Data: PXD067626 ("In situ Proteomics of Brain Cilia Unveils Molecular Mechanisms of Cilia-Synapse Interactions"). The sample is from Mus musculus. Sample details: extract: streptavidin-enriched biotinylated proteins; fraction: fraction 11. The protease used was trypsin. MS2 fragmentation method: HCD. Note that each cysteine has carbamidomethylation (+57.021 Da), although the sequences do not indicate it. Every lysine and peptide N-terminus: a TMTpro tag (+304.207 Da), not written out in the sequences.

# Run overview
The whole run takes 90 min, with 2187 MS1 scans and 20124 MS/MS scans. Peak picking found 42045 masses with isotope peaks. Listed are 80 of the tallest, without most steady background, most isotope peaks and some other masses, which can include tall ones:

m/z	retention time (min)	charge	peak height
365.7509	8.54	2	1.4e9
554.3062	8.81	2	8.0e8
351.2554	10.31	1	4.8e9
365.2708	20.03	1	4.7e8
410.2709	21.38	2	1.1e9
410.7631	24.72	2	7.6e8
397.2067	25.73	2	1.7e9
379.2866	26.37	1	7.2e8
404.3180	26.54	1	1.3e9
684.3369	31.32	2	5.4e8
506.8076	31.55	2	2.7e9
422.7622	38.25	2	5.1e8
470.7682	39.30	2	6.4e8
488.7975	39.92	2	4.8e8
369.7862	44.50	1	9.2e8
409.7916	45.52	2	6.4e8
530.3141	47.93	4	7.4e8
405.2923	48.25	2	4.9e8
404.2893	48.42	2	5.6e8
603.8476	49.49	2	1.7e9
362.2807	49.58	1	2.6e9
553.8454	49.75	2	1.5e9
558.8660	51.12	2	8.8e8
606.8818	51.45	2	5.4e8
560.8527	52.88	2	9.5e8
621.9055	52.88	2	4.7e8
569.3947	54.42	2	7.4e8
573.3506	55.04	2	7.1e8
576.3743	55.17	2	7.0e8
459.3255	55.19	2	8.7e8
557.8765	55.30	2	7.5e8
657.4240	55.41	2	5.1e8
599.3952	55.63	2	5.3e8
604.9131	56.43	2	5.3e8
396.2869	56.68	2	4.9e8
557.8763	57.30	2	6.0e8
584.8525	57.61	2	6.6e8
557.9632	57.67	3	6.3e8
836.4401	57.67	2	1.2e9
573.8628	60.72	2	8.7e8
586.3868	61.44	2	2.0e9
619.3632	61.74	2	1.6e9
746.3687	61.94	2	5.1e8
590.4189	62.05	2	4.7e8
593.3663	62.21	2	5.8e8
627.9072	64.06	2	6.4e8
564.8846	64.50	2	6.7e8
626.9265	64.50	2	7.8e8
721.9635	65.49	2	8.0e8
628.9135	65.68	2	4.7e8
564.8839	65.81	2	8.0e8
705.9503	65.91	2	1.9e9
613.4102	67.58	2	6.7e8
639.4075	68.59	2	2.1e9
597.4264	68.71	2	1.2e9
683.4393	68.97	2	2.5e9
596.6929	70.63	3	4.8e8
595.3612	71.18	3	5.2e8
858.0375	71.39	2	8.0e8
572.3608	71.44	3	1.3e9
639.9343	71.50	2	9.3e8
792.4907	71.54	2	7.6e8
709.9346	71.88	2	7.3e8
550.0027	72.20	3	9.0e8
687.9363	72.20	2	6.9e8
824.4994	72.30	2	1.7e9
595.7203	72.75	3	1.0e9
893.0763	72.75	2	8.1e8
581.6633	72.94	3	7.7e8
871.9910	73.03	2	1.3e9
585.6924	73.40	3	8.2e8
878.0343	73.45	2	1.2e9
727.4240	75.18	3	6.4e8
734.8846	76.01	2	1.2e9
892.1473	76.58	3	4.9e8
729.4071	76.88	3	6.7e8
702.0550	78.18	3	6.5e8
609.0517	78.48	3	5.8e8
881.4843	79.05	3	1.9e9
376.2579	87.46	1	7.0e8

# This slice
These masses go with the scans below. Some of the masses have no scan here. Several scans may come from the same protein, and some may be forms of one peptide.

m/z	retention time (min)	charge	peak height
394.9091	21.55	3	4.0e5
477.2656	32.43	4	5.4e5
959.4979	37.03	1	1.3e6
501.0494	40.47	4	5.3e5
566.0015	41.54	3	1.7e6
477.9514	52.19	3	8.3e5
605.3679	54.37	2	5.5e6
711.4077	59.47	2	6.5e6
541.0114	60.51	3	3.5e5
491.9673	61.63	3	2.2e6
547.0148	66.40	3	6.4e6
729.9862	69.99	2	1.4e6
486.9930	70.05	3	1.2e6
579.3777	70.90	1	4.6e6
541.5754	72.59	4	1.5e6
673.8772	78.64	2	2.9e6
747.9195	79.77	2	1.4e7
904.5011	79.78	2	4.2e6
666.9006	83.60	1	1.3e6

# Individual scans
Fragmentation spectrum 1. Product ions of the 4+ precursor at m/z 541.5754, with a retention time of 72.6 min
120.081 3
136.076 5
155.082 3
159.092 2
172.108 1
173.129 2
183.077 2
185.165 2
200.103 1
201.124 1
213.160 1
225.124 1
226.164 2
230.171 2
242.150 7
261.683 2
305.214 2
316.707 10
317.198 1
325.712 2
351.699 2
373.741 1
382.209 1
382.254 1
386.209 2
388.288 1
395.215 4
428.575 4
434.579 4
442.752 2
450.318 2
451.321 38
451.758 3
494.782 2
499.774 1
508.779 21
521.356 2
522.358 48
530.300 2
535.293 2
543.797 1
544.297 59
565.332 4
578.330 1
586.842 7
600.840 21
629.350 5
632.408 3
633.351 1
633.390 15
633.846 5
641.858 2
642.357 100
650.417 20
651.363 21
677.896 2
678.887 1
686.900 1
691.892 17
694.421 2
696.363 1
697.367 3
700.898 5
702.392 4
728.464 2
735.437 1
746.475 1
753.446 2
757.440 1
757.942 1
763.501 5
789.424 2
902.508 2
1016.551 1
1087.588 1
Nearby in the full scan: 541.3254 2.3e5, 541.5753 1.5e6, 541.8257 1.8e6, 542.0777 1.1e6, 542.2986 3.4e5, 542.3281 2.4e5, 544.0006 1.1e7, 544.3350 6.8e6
Top hit: PYHSLNAITVLQAK (99%)
Labelled peaks:
  136.08 imm(Y)
  172.11 internal-QA-CO
  173.13 internal-SL-CO
  185.17 internal-VL-CO
  200.10 internal-QA
  201.12 internal-SL
  213.16 internal-VL
  226.16 y1++
  242.15 internal-LQ
  261.68 y2++
  305.21 cleaved tag
  317.20 y3-NH3++
  325.71 y3++
  351.70 b3++
  373.74 y4-NH3++
  382.25 y4++
  386.21 b4-H2O++
  395.22 b4++
  442.75 b5-H2O++
  451.32 y1
  451.76 b5++
  499.77 b6-H2O++
  508.78 b6++
  522.36 y2
  535.29 b7-H2O++
  544.30 b7++
  565.33 b2
  600.84 b8++
  632.41 y3-H2O
  633.39 y3-NH3
  642.36 b9-H2O++
  650.42 y3
  651.36 b9++
  691.89 b10-H2O++
  700.90 b10++
  702.39 b3
  746.48 y4-NH3
  757.44 b11++
  757.94 b11++ 13C
  763.50 y4
  789.42 b4
  902.51 b5
  1016.55 b6
  1087.59 b7

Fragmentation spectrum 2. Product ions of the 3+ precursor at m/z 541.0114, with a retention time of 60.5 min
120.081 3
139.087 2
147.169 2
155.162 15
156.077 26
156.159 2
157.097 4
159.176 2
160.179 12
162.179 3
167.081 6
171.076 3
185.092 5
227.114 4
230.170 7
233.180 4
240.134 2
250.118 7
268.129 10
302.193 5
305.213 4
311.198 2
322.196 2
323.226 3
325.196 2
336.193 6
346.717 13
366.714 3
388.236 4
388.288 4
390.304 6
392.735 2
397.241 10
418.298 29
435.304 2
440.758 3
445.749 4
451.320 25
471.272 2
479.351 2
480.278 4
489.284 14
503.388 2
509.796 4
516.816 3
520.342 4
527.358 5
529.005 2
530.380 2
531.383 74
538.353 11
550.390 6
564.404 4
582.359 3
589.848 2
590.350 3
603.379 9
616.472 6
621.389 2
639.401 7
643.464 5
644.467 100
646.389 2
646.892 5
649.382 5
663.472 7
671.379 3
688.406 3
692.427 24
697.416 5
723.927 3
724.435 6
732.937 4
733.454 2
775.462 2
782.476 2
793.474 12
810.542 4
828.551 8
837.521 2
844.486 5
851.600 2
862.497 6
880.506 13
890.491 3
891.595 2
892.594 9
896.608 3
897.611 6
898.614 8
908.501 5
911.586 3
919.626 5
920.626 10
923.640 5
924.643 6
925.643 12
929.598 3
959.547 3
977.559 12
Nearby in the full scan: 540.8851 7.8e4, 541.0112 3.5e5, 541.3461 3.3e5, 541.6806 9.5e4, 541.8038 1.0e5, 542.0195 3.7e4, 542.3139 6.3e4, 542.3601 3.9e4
Top hit: LLLPSTAT[Dehydrated]SK (85%); or something unlisted (15%)
Labelled peaks:
  157.10 internal-PS-CO
  167.08 internal-PS-H2O
  171.08 internal-T[Dehydrated]S
  185.09 internal-PS
  302.19 y3-H2O++
  305.21 cleaved tag
  311.20 y3++
  346.72 y4++
  388.24 y5-H2O++
  390.30 a1
  397.24 y5++
  418.30 b1
  440.76 y6++
  451.32 y1
  480.28 y7-H2O++
  489.28 y7++
  503.39 a2
  520.34 y2-H2O
  531.38 b2
  538.35 y2
  603.38 y3-H2O
  616.47 a3
  621.39 y3
  644.47 b3
  692.43 y4
  775.46 y5-H2O
  793.47 y5
  810.54 b5-H2O
  828.55 b5
  862.50 y6-H2O
  880.51 y6
  911.59 b6-H2O
  929.60 b6
  959.55 y7-H2O
  977.56 y7

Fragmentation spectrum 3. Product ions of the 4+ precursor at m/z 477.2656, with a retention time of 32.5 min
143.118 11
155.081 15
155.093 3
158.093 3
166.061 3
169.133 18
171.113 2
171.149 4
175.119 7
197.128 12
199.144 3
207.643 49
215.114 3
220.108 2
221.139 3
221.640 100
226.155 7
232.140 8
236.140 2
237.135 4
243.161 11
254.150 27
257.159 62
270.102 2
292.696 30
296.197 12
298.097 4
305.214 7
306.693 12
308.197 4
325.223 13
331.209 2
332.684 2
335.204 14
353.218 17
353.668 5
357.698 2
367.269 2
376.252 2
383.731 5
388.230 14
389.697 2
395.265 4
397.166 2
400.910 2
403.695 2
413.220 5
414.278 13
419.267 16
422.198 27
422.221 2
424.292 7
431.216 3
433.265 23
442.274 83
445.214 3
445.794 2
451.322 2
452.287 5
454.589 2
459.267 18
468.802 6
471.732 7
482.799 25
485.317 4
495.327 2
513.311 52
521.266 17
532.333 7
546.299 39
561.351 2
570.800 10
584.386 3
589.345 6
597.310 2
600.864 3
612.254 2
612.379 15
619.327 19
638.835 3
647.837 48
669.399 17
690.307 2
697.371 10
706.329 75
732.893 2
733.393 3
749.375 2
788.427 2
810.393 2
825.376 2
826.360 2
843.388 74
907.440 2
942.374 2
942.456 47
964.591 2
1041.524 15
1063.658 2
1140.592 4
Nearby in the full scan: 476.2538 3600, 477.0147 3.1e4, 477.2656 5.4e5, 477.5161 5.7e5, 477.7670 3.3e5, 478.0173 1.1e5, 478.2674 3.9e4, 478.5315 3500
Top hit: HAVGPVVVHCSAGVGR (99%)
Labelled peaks:
  143.12 internal-AV-CO
  155.08 internal-GP
  158.09 y1-NH3
  169.13 internal-PV-CO
  171.11 internal-AV
  171.15 internal-VV-CO
  175.12 y1
  197.13 internal-PV
  199.14 internal-VV
  215.11 y2-NH3
  221.64 b1++
  232.14 y2
  237.14 internal-VH
  254.15 internal-VGP
  257.16 b2++
  270.10 internal-HC-CO
  296.20 internal-PVV
  298.10 internal-HC
  305.21 cleaved tag
  306.69 b3++
  331.21 y3
  335.20 b4++
  353.22 internal-VGPV
  353.67 y7++
  383.73 b5++
  388.23 y4
  395.27 internal-PVVV
  397.17 internal-VHC
  400.91 b9+++
  413.22 y12+++
  414.28 a1
  422.20 y8++
  433.27 b6++
  442.27 b1
  459.27 y5
  471.73 y9++
  482.80 b7++
  485.32 a2
  513.31 b2
  521.27 y10++
  532.33 b8++
  546.30 y6
  570.80 y11++
  584.39 a3
  600.86 b9++
  612.38 b3
  619.33 y12++
  638.84 y13-H2O++
  647.84 y13++
  669.40 b4
  697.37 y14++
  706.33 y7
  732.89 y15++
  733.39 y15++ 13C
  788.43 b13++
  825.38 y8-H2O
  826.36 y8-NH3
  843.39 y8
  942.46 y9
  964.59 b7
  1041.52 y10
  1063.66 b8
  1140.59 y11

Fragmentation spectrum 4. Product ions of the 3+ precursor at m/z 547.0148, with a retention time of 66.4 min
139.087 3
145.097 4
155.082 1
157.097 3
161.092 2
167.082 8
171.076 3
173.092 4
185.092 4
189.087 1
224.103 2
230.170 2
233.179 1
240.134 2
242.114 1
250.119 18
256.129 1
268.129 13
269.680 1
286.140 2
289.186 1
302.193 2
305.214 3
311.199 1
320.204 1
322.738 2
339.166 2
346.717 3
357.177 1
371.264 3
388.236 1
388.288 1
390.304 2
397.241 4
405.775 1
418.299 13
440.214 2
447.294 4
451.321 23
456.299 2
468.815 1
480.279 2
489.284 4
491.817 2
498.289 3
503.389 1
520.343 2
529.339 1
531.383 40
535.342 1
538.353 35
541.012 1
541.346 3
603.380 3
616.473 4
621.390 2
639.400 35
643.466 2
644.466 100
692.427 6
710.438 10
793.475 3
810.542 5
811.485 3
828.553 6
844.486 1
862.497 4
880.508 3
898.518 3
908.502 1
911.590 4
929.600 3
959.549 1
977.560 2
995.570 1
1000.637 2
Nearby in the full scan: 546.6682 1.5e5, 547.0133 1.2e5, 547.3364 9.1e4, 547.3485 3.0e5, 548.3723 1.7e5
Against scan 2, this peptide measures about 18.01 Da heavier. Shared peaks include that scan's b1, b2, b3, b5, b6, y1 and y2. Shifted by that mass, divided by the ion's charge: that scan's y3 to 639.40, y3++ to 320.20, y4 to 710.44, y5 to 811.49, y6 to 898.52.
Top hit: LLLPSTATSK (99%)
Labelled peaks:
  145.10 internal-TA-CO
  155.08 internal-TA-H2O
  157.10 internal-PS-CO
  161.09 internal-ST-CO
  167.08 internal-PS-H2O
  171.08 internal-ST-H2O
  173.09 internal-TA
  185.09 internal-PS
  189.09 internal-ST
  268.13 internal-PST-H2O
  269.68 y2++
  286.14 internal-PST
  305.21 cleaved tag
  311.20 y3-H2O++
  320.20 y3++
  346.72 y4-H2O++
  357.18 internal-PSTA
  390.30 a1
  397.24 y5-H2O++
  418.30 b1
  451.32 y1
  489.28 y7-H2O++
  498.29 y7++
  503.39 a2
  520.34 y2-H2O
  531.38 b2
  538.35 y2
  541.01 precursor-H2O+++
  616.47 a3
  621.39 y3-H2O
  639.40 y3
  644.47 b3
  692.43 y4-H2O
  710.44 y4
  793.48 y5-H2O
  810.54 b5-H2O
  811.49 y5
  828.55 b5
  880.51 y6-H2O
  898.52 y6
  911.59 b6-H2O
  929.60 b6
  977.56 y7-H2O
  995.57 y7
  1000.64 b7

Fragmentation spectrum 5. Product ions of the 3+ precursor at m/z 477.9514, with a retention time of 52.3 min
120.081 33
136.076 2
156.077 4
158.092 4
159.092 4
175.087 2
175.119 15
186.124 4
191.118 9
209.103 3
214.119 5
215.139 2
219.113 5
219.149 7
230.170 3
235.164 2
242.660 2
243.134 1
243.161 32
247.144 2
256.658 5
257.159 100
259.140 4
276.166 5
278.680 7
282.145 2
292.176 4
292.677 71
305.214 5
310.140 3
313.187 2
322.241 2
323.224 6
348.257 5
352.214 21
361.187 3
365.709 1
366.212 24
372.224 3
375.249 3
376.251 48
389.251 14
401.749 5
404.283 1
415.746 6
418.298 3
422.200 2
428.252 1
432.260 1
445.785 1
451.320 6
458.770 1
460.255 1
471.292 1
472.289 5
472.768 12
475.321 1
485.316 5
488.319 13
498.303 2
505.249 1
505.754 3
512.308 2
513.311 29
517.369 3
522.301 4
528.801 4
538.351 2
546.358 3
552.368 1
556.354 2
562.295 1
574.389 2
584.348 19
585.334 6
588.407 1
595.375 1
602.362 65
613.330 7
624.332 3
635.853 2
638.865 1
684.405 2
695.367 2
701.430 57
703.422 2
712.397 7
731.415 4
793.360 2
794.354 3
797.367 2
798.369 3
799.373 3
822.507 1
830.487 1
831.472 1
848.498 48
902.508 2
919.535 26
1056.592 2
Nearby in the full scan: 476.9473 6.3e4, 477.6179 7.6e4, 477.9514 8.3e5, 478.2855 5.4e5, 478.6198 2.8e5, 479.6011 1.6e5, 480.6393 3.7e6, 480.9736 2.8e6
Top hit: AHAFVNVLTR (99%)
Labelled peaks:
  120.08 imm(F)
  158.09 y1-NH3
  175.12 y1
  186.12 y3-H2O++
  191.12 internal-AF-CO
  209.10 internal-HA
  214.12 internal-VN
  215.14 internal-LT
  219.11 internal-AF
  219.15 internal-FV-CO
  247.14 internal-FV
  257.16 b2++
  259.14 y2-NH3
  276.17 y2
  292.68 b3++
  305.21 cleaved tag
  313.19 internal-VNV
  348.26 a1
  361.19 internal-FVN
  366.21 b4++
  372.22 y3-NH3
  376.25 b1
  389.25 y3
  415.75 b5++
  428.25 internal-NVLT
  460.26 internal-FVNV
  471.29 y4-NH3
  472.77 b6++
  485.32 a2
  488.32 y4
  513.31 b2
  522.30 b7++
  528.80 y9++
  556.35 a3
  584.35 b3
  585.33 y5-NH3
  602.36 y5
  684.41 y6-NH3
  701.43 y6
  703.42 a4
  731.42 b4
  830.49 b5
  831.47 y7-NH3
  848.50 y7
  902.51 y8-NH3
  919.54 y8
  1056.59 y9

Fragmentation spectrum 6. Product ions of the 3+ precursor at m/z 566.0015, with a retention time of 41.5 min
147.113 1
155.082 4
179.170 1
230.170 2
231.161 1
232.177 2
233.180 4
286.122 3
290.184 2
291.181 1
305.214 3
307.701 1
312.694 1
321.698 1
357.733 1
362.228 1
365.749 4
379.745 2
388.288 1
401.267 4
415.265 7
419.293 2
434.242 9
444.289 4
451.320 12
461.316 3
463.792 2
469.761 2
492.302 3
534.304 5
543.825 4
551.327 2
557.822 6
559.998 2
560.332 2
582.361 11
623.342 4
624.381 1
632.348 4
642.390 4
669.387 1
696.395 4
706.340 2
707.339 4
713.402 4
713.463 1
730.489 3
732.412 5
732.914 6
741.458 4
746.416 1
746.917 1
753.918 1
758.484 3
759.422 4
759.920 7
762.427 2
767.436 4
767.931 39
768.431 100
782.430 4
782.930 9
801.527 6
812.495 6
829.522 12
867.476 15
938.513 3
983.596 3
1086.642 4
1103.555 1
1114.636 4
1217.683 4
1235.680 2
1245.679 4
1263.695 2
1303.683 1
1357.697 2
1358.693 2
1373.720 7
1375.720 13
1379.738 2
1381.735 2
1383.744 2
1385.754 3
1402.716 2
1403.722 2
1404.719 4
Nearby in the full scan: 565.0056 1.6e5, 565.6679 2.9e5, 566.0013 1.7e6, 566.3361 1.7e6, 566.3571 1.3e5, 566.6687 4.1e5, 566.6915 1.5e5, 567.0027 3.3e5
Top hit: RPTVAPGMMK (99%)
Labelled peaks:
  231.16 b1++
  286.12 internal-PGM
  305.21 cleaved tag
  321.70 b3-NH3++
  379.75 b4++
  415.27 b5++
  434.24 y5++
  451.32 y1
  461.32 b1
  463.79 b6++
  469.76 y6++
  492.30 b7++
  557.82 b8++
  560.00 precursor-H2O+++
  560.33 precursor-H2O+++ 13C
  582.36 y2
  623.34 b9++
  642.39 b3-NH3
  713.40 y3
  730.49 a4
  741.46 b4-NH3
  758.48 b4
  801.53 a5
  812.50 b5-NH3
  829.52 b5
  867.48 y5
  938.51 y6
  983.60 b7
  1086.64 a8
  1114.64 b8
  1217.68 a9
  1235.68 y9
  1245.68 b9

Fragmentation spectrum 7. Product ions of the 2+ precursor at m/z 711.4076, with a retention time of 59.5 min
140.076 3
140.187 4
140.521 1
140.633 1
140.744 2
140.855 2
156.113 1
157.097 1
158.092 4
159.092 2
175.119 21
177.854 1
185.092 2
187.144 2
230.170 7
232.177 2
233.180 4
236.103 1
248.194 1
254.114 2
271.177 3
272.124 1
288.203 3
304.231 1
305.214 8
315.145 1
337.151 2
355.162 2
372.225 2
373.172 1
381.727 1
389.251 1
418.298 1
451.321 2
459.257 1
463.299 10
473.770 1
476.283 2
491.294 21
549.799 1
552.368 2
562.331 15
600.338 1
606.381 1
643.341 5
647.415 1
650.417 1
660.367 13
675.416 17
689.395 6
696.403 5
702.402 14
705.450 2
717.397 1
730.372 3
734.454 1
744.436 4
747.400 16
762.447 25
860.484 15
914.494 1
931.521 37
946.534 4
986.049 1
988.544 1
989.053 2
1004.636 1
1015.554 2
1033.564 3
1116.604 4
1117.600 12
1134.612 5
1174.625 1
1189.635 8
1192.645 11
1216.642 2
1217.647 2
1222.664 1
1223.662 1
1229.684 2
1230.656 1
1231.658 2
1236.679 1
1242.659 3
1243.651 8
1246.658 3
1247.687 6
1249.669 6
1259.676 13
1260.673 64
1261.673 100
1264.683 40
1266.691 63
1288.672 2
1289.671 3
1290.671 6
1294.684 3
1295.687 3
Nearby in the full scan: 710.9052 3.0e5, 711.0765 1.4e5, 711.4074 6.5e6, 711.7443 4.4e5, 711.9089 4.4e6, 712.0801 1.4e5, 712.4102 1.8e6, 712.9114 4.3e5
Top hit: WALSPSSTLR (99%)
Labelled peaks:
  158.09 y1-NH3
  159.09 imm(W)
  175.12 y1
  254.11 internal-SPS-H2O
  271.18 y2-NH3
  272.12 internal-SPS
  288.20 y2
  305.21 cleaved tag
  372.23 y3-NH3
  373.17 internal-PSST
  389.25 y3
  459.26 y4-NH3
  463.30 a1
  476.28 y4
  491.29 b1
  562.33 b2
  643.34 y6-NH3
  647.42 a3
  660.37 y6
  675.42 b3
  702.40 precursor-H2O++
  730.37 y7-NH3
  734.45 a4
  744.44 b4-H2O
  747.40 y7
  762.45 b4
  860.48 y8
  914.49 y9-NH3
  931.52 y9
  946.53 b6
  1015.55 b7-H2O
  1033.56 b7
  1116.60 b8-H2O
  1134.61 b8
  1229.68 b9-H2O
  1247.69 b9

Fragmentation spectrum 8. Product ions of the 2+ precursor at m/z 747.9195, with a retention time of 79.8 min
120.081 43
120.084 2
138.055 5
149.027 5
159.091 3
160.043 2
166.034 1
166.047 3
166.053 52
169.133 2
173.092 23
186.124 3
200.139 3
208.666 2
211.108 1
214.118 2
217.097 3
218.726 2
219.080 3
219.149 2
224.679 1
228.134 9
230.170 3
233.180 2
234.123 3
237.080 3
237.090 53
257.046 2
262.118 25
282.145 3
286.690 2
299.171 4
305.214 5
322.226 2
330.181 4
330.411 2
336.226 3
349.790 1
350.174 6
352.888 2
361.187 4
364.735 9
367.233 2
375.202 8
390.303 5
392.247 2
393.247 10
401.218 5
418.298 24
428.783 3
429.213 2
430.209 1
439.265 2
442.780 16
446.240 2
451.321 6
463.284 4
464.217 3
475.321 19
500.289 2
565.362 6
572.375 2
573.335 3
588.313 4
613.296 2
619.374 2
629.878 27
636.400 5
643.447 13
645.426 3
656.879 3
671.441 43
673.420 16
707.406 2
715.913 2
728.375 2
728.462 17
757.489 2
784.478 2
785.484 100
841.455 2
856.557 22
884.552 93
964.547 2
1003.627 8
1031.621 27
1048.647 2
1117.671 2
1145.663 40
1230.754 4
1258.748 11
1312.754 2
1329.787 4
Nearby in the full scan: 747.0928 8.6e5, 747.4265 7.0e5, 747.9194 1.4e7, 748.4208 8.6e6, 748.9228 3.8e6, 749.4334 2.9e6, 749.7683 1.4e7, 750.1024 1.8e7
Top hit: LGPVGGVFNLAM[Oxidation] (99%)
Labelled peaks:
  120.08 imm(F)
  166.05 y1
  173.09 y2-CH4SO
  200.14 internal-NL-CO
  214.12 internal-VGG
  219.08 y2-H2O
  228.13 internal-NL
  234.12 internal-FN-CO
  237.09 y2
  262.12 internal-FN
  299.17 internal-NLA
  305.21 cleaved tag
  350.17 y3
  361.19 internal-VFN
  375.20 internal-FNL
  390.30 a1
  418.30 b1
  446.24 internal-FNLA
  464.22 y4
  475.32 b2
  572.38 b3
  643.45 a4
  671.44 b4
  728.46 b5
  757.49 a6
  785.48 b6
  856.56 a7
  884.55 b7
  1003.63 a8
  1031.62 b8
  1117.67 a9
  1145.66 b9
  1230.75 a10
  1258.75 b10
  1312.75 b11-NH3
  1329.79 b11

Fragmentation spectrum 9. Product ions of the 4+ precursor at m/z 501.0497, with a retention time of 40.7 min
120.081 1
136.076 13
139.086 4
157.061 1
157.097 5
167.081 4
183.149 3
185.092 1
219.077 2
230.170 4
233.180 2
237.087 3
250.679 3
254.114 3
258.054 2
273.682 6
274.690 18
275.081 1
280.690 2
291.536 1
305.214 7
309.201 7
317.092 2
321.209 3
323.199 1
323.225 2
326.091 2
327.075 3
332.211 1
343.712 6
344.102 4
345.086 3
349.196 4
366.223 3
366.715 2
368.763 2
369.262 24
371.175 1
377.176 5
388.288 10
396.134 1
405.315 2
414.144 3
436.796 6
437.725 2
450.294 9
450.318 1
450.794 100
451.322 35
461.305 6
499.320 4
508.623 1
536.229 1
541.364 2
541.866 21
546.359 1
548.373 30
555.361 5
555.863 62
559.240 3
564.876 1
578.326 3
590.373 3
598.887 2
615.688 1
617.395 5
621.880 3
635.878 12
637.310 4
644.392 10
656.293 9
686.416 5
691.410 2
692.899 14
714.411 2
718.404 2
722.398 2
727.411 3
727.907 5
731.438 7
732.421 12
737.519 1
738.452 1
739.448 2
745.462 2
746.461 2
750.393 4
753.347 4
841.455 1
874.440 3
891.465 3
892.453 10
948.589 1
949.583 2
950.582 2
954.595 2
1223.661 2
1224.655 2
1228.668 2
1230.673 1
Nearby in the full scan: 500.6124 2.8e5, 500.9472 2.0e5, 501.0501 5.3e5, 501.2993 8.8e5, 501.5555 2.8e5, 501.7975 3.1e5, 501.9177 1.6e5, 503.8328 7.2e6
Top hit: KYPICNS[Dehydrated]PK (90%)
Labelled peaks:
  136.08 imm(Y)
  139.09 internal-S[Dehydrated]P-CO
  167.08 internal-S[Dehydrated]P
  274.69 y2++
  275.08 internal-CN
  305.21 cleaved tag
  309.20 y3++
  326.09 internal-CNS[Dehydrated]-H2O
  344.10 internal-CNS[Dehydrated]
  366.22 y4++
  369.26 b1++
  371.18 internal-PIC
  437.73 y5-NH3++
  450.79 b2++
  451.32 y1
  499.32 b3++
  548.37 y2
  555.86 b4++
  617.40 y3
  635.88 b5++
  692.90 b6++
  714.41 y4-NH3
  718.40 b7-H2O++
  727.41 b7++
  727.91 b7++ 13C
  731.44 y4
  737.52 b1
  874.44 y5-NH3
  891.47 y5

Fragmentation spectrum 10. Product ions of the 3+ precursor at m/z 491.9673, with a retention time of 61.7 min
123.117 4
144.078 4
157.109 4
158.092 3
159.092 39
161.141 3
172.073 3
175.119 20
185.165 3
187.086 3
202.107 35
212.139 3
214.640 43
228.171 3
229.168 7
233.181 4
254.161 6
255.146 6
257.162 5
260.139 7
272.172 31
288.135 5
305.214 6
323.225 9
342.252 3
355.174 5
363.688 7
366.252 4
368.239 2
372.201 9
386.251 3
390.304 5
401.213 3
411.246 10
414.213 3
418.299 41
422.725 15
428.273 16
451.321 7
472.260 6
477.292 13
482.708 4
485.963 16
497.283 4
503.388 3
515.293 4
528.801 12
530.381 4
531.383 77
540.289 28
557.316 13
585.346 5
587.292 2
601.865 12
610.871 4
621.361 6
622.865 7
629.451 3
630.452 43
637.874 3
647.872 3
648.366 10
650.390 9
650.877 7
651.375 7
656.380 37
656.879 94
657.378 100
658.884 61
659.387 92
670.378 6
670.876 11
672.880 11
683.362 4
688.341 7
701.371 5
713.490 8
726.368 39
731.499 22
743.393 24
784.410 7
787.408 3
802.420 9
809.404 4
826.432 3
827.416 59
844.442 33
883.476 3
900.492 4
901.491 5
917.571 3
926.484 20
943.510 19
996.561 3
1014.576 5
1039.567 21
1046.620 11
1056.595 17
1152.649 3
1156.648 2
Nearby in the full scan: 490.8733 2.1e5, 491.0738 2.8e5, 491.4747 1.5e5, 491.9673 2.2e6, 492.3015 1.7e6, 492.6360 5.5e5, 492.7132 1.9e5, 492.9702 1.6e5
Top hit: LLVTWERPR (99%)
Labelled peaks:
  157.11 y1-H2O
  158.09 y1-NH3
  159.09 imm(W)
  175.12 y1
  214.64 y3++
  254.16 y2-H2O
  255.15 y2-NH3
  260.14 internal-TW-CO
  272.17 y2
  288.14 internal-TW
  305.21 cleaved tag
  363.69 y5-NH3++
  372.20 y5++
  390.30 a1
  411.25 y3-NH3
  414.21 y6-NH3++
  418.30 b1
  422.73 y6++
  428.27 y3
  472.26 y7++
  485.96 precursor-H2O+++
  503.39 a2
  528.80 y8++
  531.38 b2
  540.29 y4-NH3
  557.32 y4
  601.87 b7++
  630.45 b3
  650.39 b8++
  713.49 b4-H2O
  726.37 y5-NH3
  731.50 b4
  743.39 y5
  826.43 y6-H2O
  827.42 y6-NH3
  844.44 y6
  917.57 b5
  926.48 y7-NH3
  943.51 y7
  1039.57 y8-NH3
  1046.62 b6
  1056.60 y8

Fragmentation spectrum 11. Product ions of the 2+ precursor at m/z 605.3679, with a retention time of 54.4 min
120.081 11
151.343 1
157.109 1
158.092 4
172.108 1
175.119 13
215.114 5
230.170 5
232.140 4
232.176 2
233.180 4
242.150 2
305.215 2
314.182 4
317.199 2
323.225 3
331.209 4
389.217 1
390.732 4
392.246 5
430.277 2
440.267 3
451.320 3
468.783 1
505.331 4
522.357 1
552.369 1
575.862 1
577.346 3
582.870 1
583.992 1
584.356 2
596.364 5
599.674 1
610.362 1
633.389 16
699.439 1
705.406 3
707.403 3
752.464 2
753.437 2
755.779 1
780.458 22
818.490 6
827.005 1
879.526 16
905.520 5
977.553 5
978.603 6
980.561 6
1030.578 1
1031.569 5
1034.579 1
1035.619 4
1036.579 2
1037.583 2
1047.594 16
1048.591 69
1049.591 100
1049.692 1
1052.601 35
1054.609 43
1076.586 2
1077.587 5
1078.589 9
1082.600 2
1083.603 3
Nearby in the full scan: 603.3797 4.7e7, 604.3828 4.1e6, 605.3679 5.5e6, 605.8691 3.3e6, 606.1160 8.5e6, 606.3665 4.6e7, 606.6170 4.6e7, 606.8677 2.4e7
Top hit: SLQFVVGR (99%)
Labelled peaks:
  120.08 imm(F)
  157.11 y1-H2O
  158.09 y1-NH3
  175.12 y1
  215.11 y2-NH3
  232.14 y2
  305.22 cleaved tag
  314.18 y3-NH3
  331.21 y3
  389.22 internal-LQF
  392.25 b1
  430.28 y4
  505.33 b2
  577.35 y5
  596.36 precursor-H2O++
  633.39 b3
  705.41 y6
  752.46 a4
  780.46 b4
  818.49 y7
  879.53 b5
  978.60 b6
  1035.62 b7

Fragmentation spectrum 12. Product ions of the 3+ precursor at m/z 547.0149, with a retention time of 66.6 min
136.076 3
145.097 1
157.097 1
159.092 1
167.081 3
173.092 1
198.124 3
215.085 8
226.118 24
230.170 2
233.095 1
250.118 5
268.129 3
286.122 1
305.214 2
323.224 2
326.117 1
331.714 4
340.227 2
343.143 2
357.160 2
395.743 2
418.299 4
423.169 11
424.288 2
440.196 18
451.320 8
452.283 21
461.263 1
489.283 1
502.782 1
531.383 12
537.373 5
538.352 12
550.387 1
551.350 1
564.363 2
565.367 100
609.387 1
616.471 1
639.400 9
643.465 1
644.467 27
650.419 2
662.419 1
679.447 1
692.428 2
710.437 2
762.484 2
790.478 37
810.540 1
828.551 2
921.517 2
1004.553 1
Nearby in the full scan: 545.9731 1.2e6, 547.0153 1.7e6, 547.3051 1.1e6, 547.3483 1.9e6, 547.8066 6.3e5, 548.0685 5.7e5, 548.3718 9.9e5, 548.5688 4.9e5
The same precursor as scan 4 and at about the same time. Recurring here: scan 4's b1, b2, b3, b5, y1, y2, y3 and y4.
Top hit: LLLPSTATSK (99%)
Labelled peaks:
  305.21 cleaved tag
  418.30 b1
  451.32 y1
  489.28 y7-H2O++
  531.38 b2
  538.35 y2
  616.47 a3
  639.40 y3
  644.47 b3
  692.43 y4-H2O
  710.44 y4
  810.54 b5-H2O
  828.55 b5

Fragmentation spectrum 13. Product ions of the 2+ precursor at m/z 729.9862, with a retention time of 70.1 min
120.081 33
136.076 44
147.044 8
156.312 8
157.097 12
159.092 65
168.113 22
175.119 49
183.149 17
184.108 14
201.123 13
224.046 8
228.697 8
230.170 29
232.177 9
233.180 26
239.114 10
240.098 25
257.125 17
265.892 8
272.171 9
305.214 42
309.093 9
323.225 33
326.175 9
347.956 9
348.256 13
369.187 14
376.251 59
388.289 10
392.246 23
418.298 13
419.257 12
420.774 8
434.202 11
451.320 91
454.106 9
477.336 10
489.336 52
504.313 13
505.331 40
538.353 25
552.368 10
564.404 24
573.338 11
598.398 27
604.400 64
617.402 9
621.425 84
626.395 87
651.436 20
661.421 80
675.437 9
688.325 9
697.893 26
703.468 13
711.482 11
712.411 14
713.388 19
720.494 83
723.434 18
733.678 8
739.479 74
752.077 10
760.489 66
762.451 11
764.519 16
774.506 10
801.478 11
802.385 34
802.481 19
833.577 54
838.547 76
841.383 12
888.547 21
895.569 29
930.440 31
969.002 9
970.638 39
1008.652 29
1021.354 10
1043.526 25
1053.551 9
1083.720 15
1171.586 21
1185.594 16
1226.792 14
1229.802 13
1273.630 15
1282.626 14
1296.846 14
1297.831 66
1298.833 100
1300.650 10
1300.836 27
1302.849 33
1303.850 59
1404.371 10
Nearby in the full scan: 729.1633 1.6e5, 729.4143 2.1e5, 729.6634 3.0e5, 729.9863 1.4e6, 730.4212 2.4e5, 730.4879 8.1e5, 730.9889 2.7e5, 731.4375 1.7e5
Top hit: ALHLVGLK (99%)
Labelled peaks:
  305.21 cleaved tag
  348.26 a1
  376.25 b1
  451.32 y1
  489.34 b2
  564.40 y2
  598.40 a3
  604.40 y3-NH3
  621.43 y3
  626.40 b3
  703.47 y4-NH3
  711.48 a4
  720.49 y4
  739.48 b4
  833.58 y5
  838.55 b5
  895.57 b6
  970.64 y6
  1008.65 b7
  1083.72 y7

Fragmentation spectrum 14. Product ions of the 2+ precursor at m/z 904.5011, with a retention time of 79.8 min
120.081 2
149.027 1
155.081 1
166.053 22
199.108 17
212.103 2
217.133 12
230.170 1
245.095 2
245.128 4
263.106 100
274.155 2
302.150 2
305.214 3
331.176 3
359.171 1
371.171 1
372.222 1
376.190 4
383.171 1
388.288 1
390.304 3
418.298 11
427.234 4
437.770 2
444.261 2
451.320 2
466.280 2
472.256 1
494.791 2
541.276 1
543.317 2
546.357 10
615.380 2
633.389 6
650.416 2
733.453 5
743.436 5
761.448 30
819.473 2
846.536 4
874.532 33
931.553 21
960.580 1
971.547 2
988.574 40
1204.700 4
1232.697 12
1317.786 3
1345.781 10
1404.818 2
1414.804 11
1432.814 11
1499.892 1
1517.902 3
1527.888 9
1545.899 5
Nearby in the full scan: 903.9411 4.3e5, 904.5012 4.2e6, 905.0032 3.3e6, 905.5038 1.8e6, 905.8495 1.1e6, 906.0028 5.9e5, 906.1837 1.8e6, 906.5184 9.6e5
Top hit: IQSQIGGPFLSLPM[Oxidation] (95%)
Labelled peaks:
  120.08 imm(F)
  155.08 internal-GP
  166.05 y1
  199.11 y2-CH4SO
  212.10 internal-GGP
  217.13 internal-PF-CO
  245.10 y2-H2O
  245.13 internal-PF
  263.11 y2
  302.15 internal-GPF
  305.21 cleaved tag
  359.17 internal-GGPF
  376.19 y3
  390.30 a1
  418.30 b1
  546.36 b2
  615.38 b3-H2O
  633.39 b3
  733.45 a4
  743.44 b4-H2O
  761.45 b4
  846.54 a5
  874.53 b5
  931.55 b6
  960.58 a7
  971.55 b7-NH3
  988.57 b7
  1204.70 a9
  1232.70 b9
  1317.79 a10
  1345.78 b10
  1404.82 a11
  1414.80 b11-H2O
  1432.81 b11
  1517.90 a12
  1527.89 b12-H2O
  1545.90 b12

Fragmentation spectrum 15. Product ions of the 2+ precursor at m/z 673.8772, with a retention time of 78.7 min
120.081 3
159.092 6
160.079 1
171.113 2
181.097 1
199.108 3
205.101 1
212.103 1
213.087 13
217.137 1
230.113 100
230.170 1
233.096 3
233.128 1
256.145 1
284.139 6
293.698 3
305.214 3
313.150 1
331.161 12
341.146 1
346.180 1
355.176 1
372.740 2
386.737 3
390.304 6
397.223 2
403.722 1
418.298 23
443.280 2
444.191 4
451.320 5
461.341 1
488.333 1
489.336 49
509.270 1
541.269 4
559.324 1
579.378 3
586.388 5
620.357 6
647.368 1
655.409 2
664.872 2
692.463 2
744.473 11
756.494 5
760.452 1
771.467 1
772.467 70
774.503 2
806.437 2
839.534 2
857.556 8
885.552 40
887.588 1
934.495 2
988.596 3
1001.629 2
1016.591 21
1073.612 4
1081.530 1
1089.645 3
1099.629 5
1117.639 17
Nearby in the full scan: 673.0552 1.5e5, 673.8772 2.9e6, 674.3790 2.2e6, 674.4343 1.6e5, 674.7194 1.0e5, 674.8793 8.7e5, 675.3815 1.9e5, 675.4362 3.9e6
Top hit: IAPWIMTPN (99%)
Labelled peaks:
  159.09 imm(W)
  171.11 internal-TP-CO
  181.10 internal-TP-H2O
  199.11 internal-TP
  205.10 internal-MT-CO
  212.10 y2-H2O
  213.09 y2-NH3
  230.11 y2
  233.10 internal-MT
  256.15 internal-PW-CO
  284.14 internal-PW
  305.21 cleaved tag
  313.15 y3-H2O
  331.16 y3
  346.18 internal-IMT
  355.18 internal-APW
  390.30 a1
  397.22 internal-PWI
  418.30 b1
  444.19 y4-H2O
  461.34 a2
  489.34 b2
  586.39 b3
  664.87 precursor-H2O++
  744.47 a4
  772.47 b4
  857.56 a5
  885.55 b5
  988.60 a6
  1016.59 b6
  1089.65 a7
  1099.63 b7-H2O
  1117.64 b7

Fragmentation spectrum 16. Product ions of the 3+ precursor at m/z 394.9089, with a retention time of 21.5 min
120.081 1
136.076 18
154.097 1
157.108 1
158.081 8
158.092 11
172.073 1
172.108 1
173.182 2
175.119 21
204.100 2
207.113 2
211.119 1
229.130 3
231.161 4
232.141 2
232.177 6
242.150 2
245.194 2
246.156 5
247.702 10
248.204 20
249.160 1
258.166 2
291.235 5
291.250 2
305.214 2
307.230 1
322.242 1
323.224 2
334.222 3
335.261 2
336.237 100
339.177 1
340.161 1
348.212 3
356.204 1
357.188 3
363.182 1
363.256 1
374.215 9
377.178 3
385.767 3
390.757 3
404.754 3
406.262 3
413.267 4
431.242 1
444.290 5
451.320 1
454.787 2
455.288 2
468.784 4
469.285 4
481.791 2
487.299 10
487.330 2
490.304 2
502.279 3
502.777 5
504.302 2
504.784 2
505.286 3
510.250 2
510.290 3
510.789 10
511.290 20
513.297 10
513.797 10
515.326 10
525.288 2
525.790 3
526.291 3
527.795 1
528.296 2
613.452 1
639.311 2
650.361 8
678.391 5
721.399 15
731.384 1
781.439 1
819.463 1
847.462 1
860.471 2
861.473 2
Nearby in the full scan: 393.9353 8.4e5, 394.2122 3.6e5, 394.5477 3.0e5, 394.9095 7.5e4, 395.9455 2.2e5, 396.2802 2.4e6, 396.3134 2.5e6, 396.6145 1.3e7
Top hit: RAYLQAR selected as M+1 (99%)
Labelled peaks:
  136.08 imm(Y)
  157.11 y1-H2O
  158.09 y1-NH3
  175.12 y1
  229.13 y2-NH3
  231.16 b1++
  246.16 y2
  258.17 b2-NH3++
  305.21 cleaved tag
  348.21 b3++
  356.20 y3-H2O
  357.19 y3-NH3
  374.22 y3
  404.75 b4++
  468.78 b5++
  469.29 y4-H2O
  487.30 y4
  504.30 b6++
  515.33 b2-NH3
  650.36 y5
  678.39 b3-NH3
  721.40 y6

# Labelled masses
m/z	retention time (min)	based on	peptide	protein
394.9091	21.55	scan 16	RAYLQAR selected as M+1	Fasn
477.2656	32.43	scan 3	HAVGPVVVHCSAGVGR	Ptprz1
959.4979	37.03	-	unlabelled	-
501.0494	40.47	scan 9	KYPICNS[Dehydrated]PK	Ptprz1
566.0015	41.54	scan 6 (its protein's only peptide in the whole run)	RPTVAPGMMK	Arfgef3 (rests on one peptide)
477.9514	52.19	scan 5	AHAFVNVLTR	Fasn
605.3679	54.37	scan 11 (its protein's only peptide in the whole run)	SLQFVVGR	Chat (rests on one peptide)
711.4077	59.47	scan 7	WALSPSSTLR	Padi2
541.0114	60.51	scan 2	LLLPSTAT[Dehydrated]SK	Ptprz1
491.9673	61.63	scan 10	LLVTWERPR	Ptprz1
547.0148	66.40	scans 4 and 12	LLLPSTATSK	Ptprz1
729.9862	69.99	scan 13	ALHLVGLK	Fasn
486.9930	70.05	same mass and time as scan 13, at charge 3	ALHLVGLK	Fasn
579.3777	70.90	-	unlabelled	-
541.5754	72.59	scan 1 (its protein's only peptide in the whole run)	PYHSLNAITVLQAK	Elfn2 (rests on one peptide)
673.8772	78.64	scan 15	IAPWIMTPN	Padi2
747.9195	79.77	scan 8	LGPVGGVFNLAM[Oxidation]	Fasn
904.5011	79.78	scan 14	IQSQIGGPFLSLPM[Oxidation]	Slc25a51
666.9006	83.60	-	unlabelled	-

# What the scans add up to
- Scans 2, 3, 4, 9, 10 and 12: 4 peptides of Receptor-type tyrosine-protein phosphatase zeta (Ptprz1, B9EKR1). These scans cover residues 52-60, 328-336, 1400-1409 and 1921-1936 of its 2312 residues.
- Scans 5, 8, 13 and 16: 4 peptides of Fatty acid synthase (Fasn, P19096). These scans cover residues 1379-1386, 1522-1531, 1698-1704 and 1955-1966 of its 2504 residues.
- Scans 7 and 15: 2 peptides of Protein-arginine deiminase type-2 (Padi2, Q08642). These scans cover residues 77-86 and 302-310 of its 673 residues.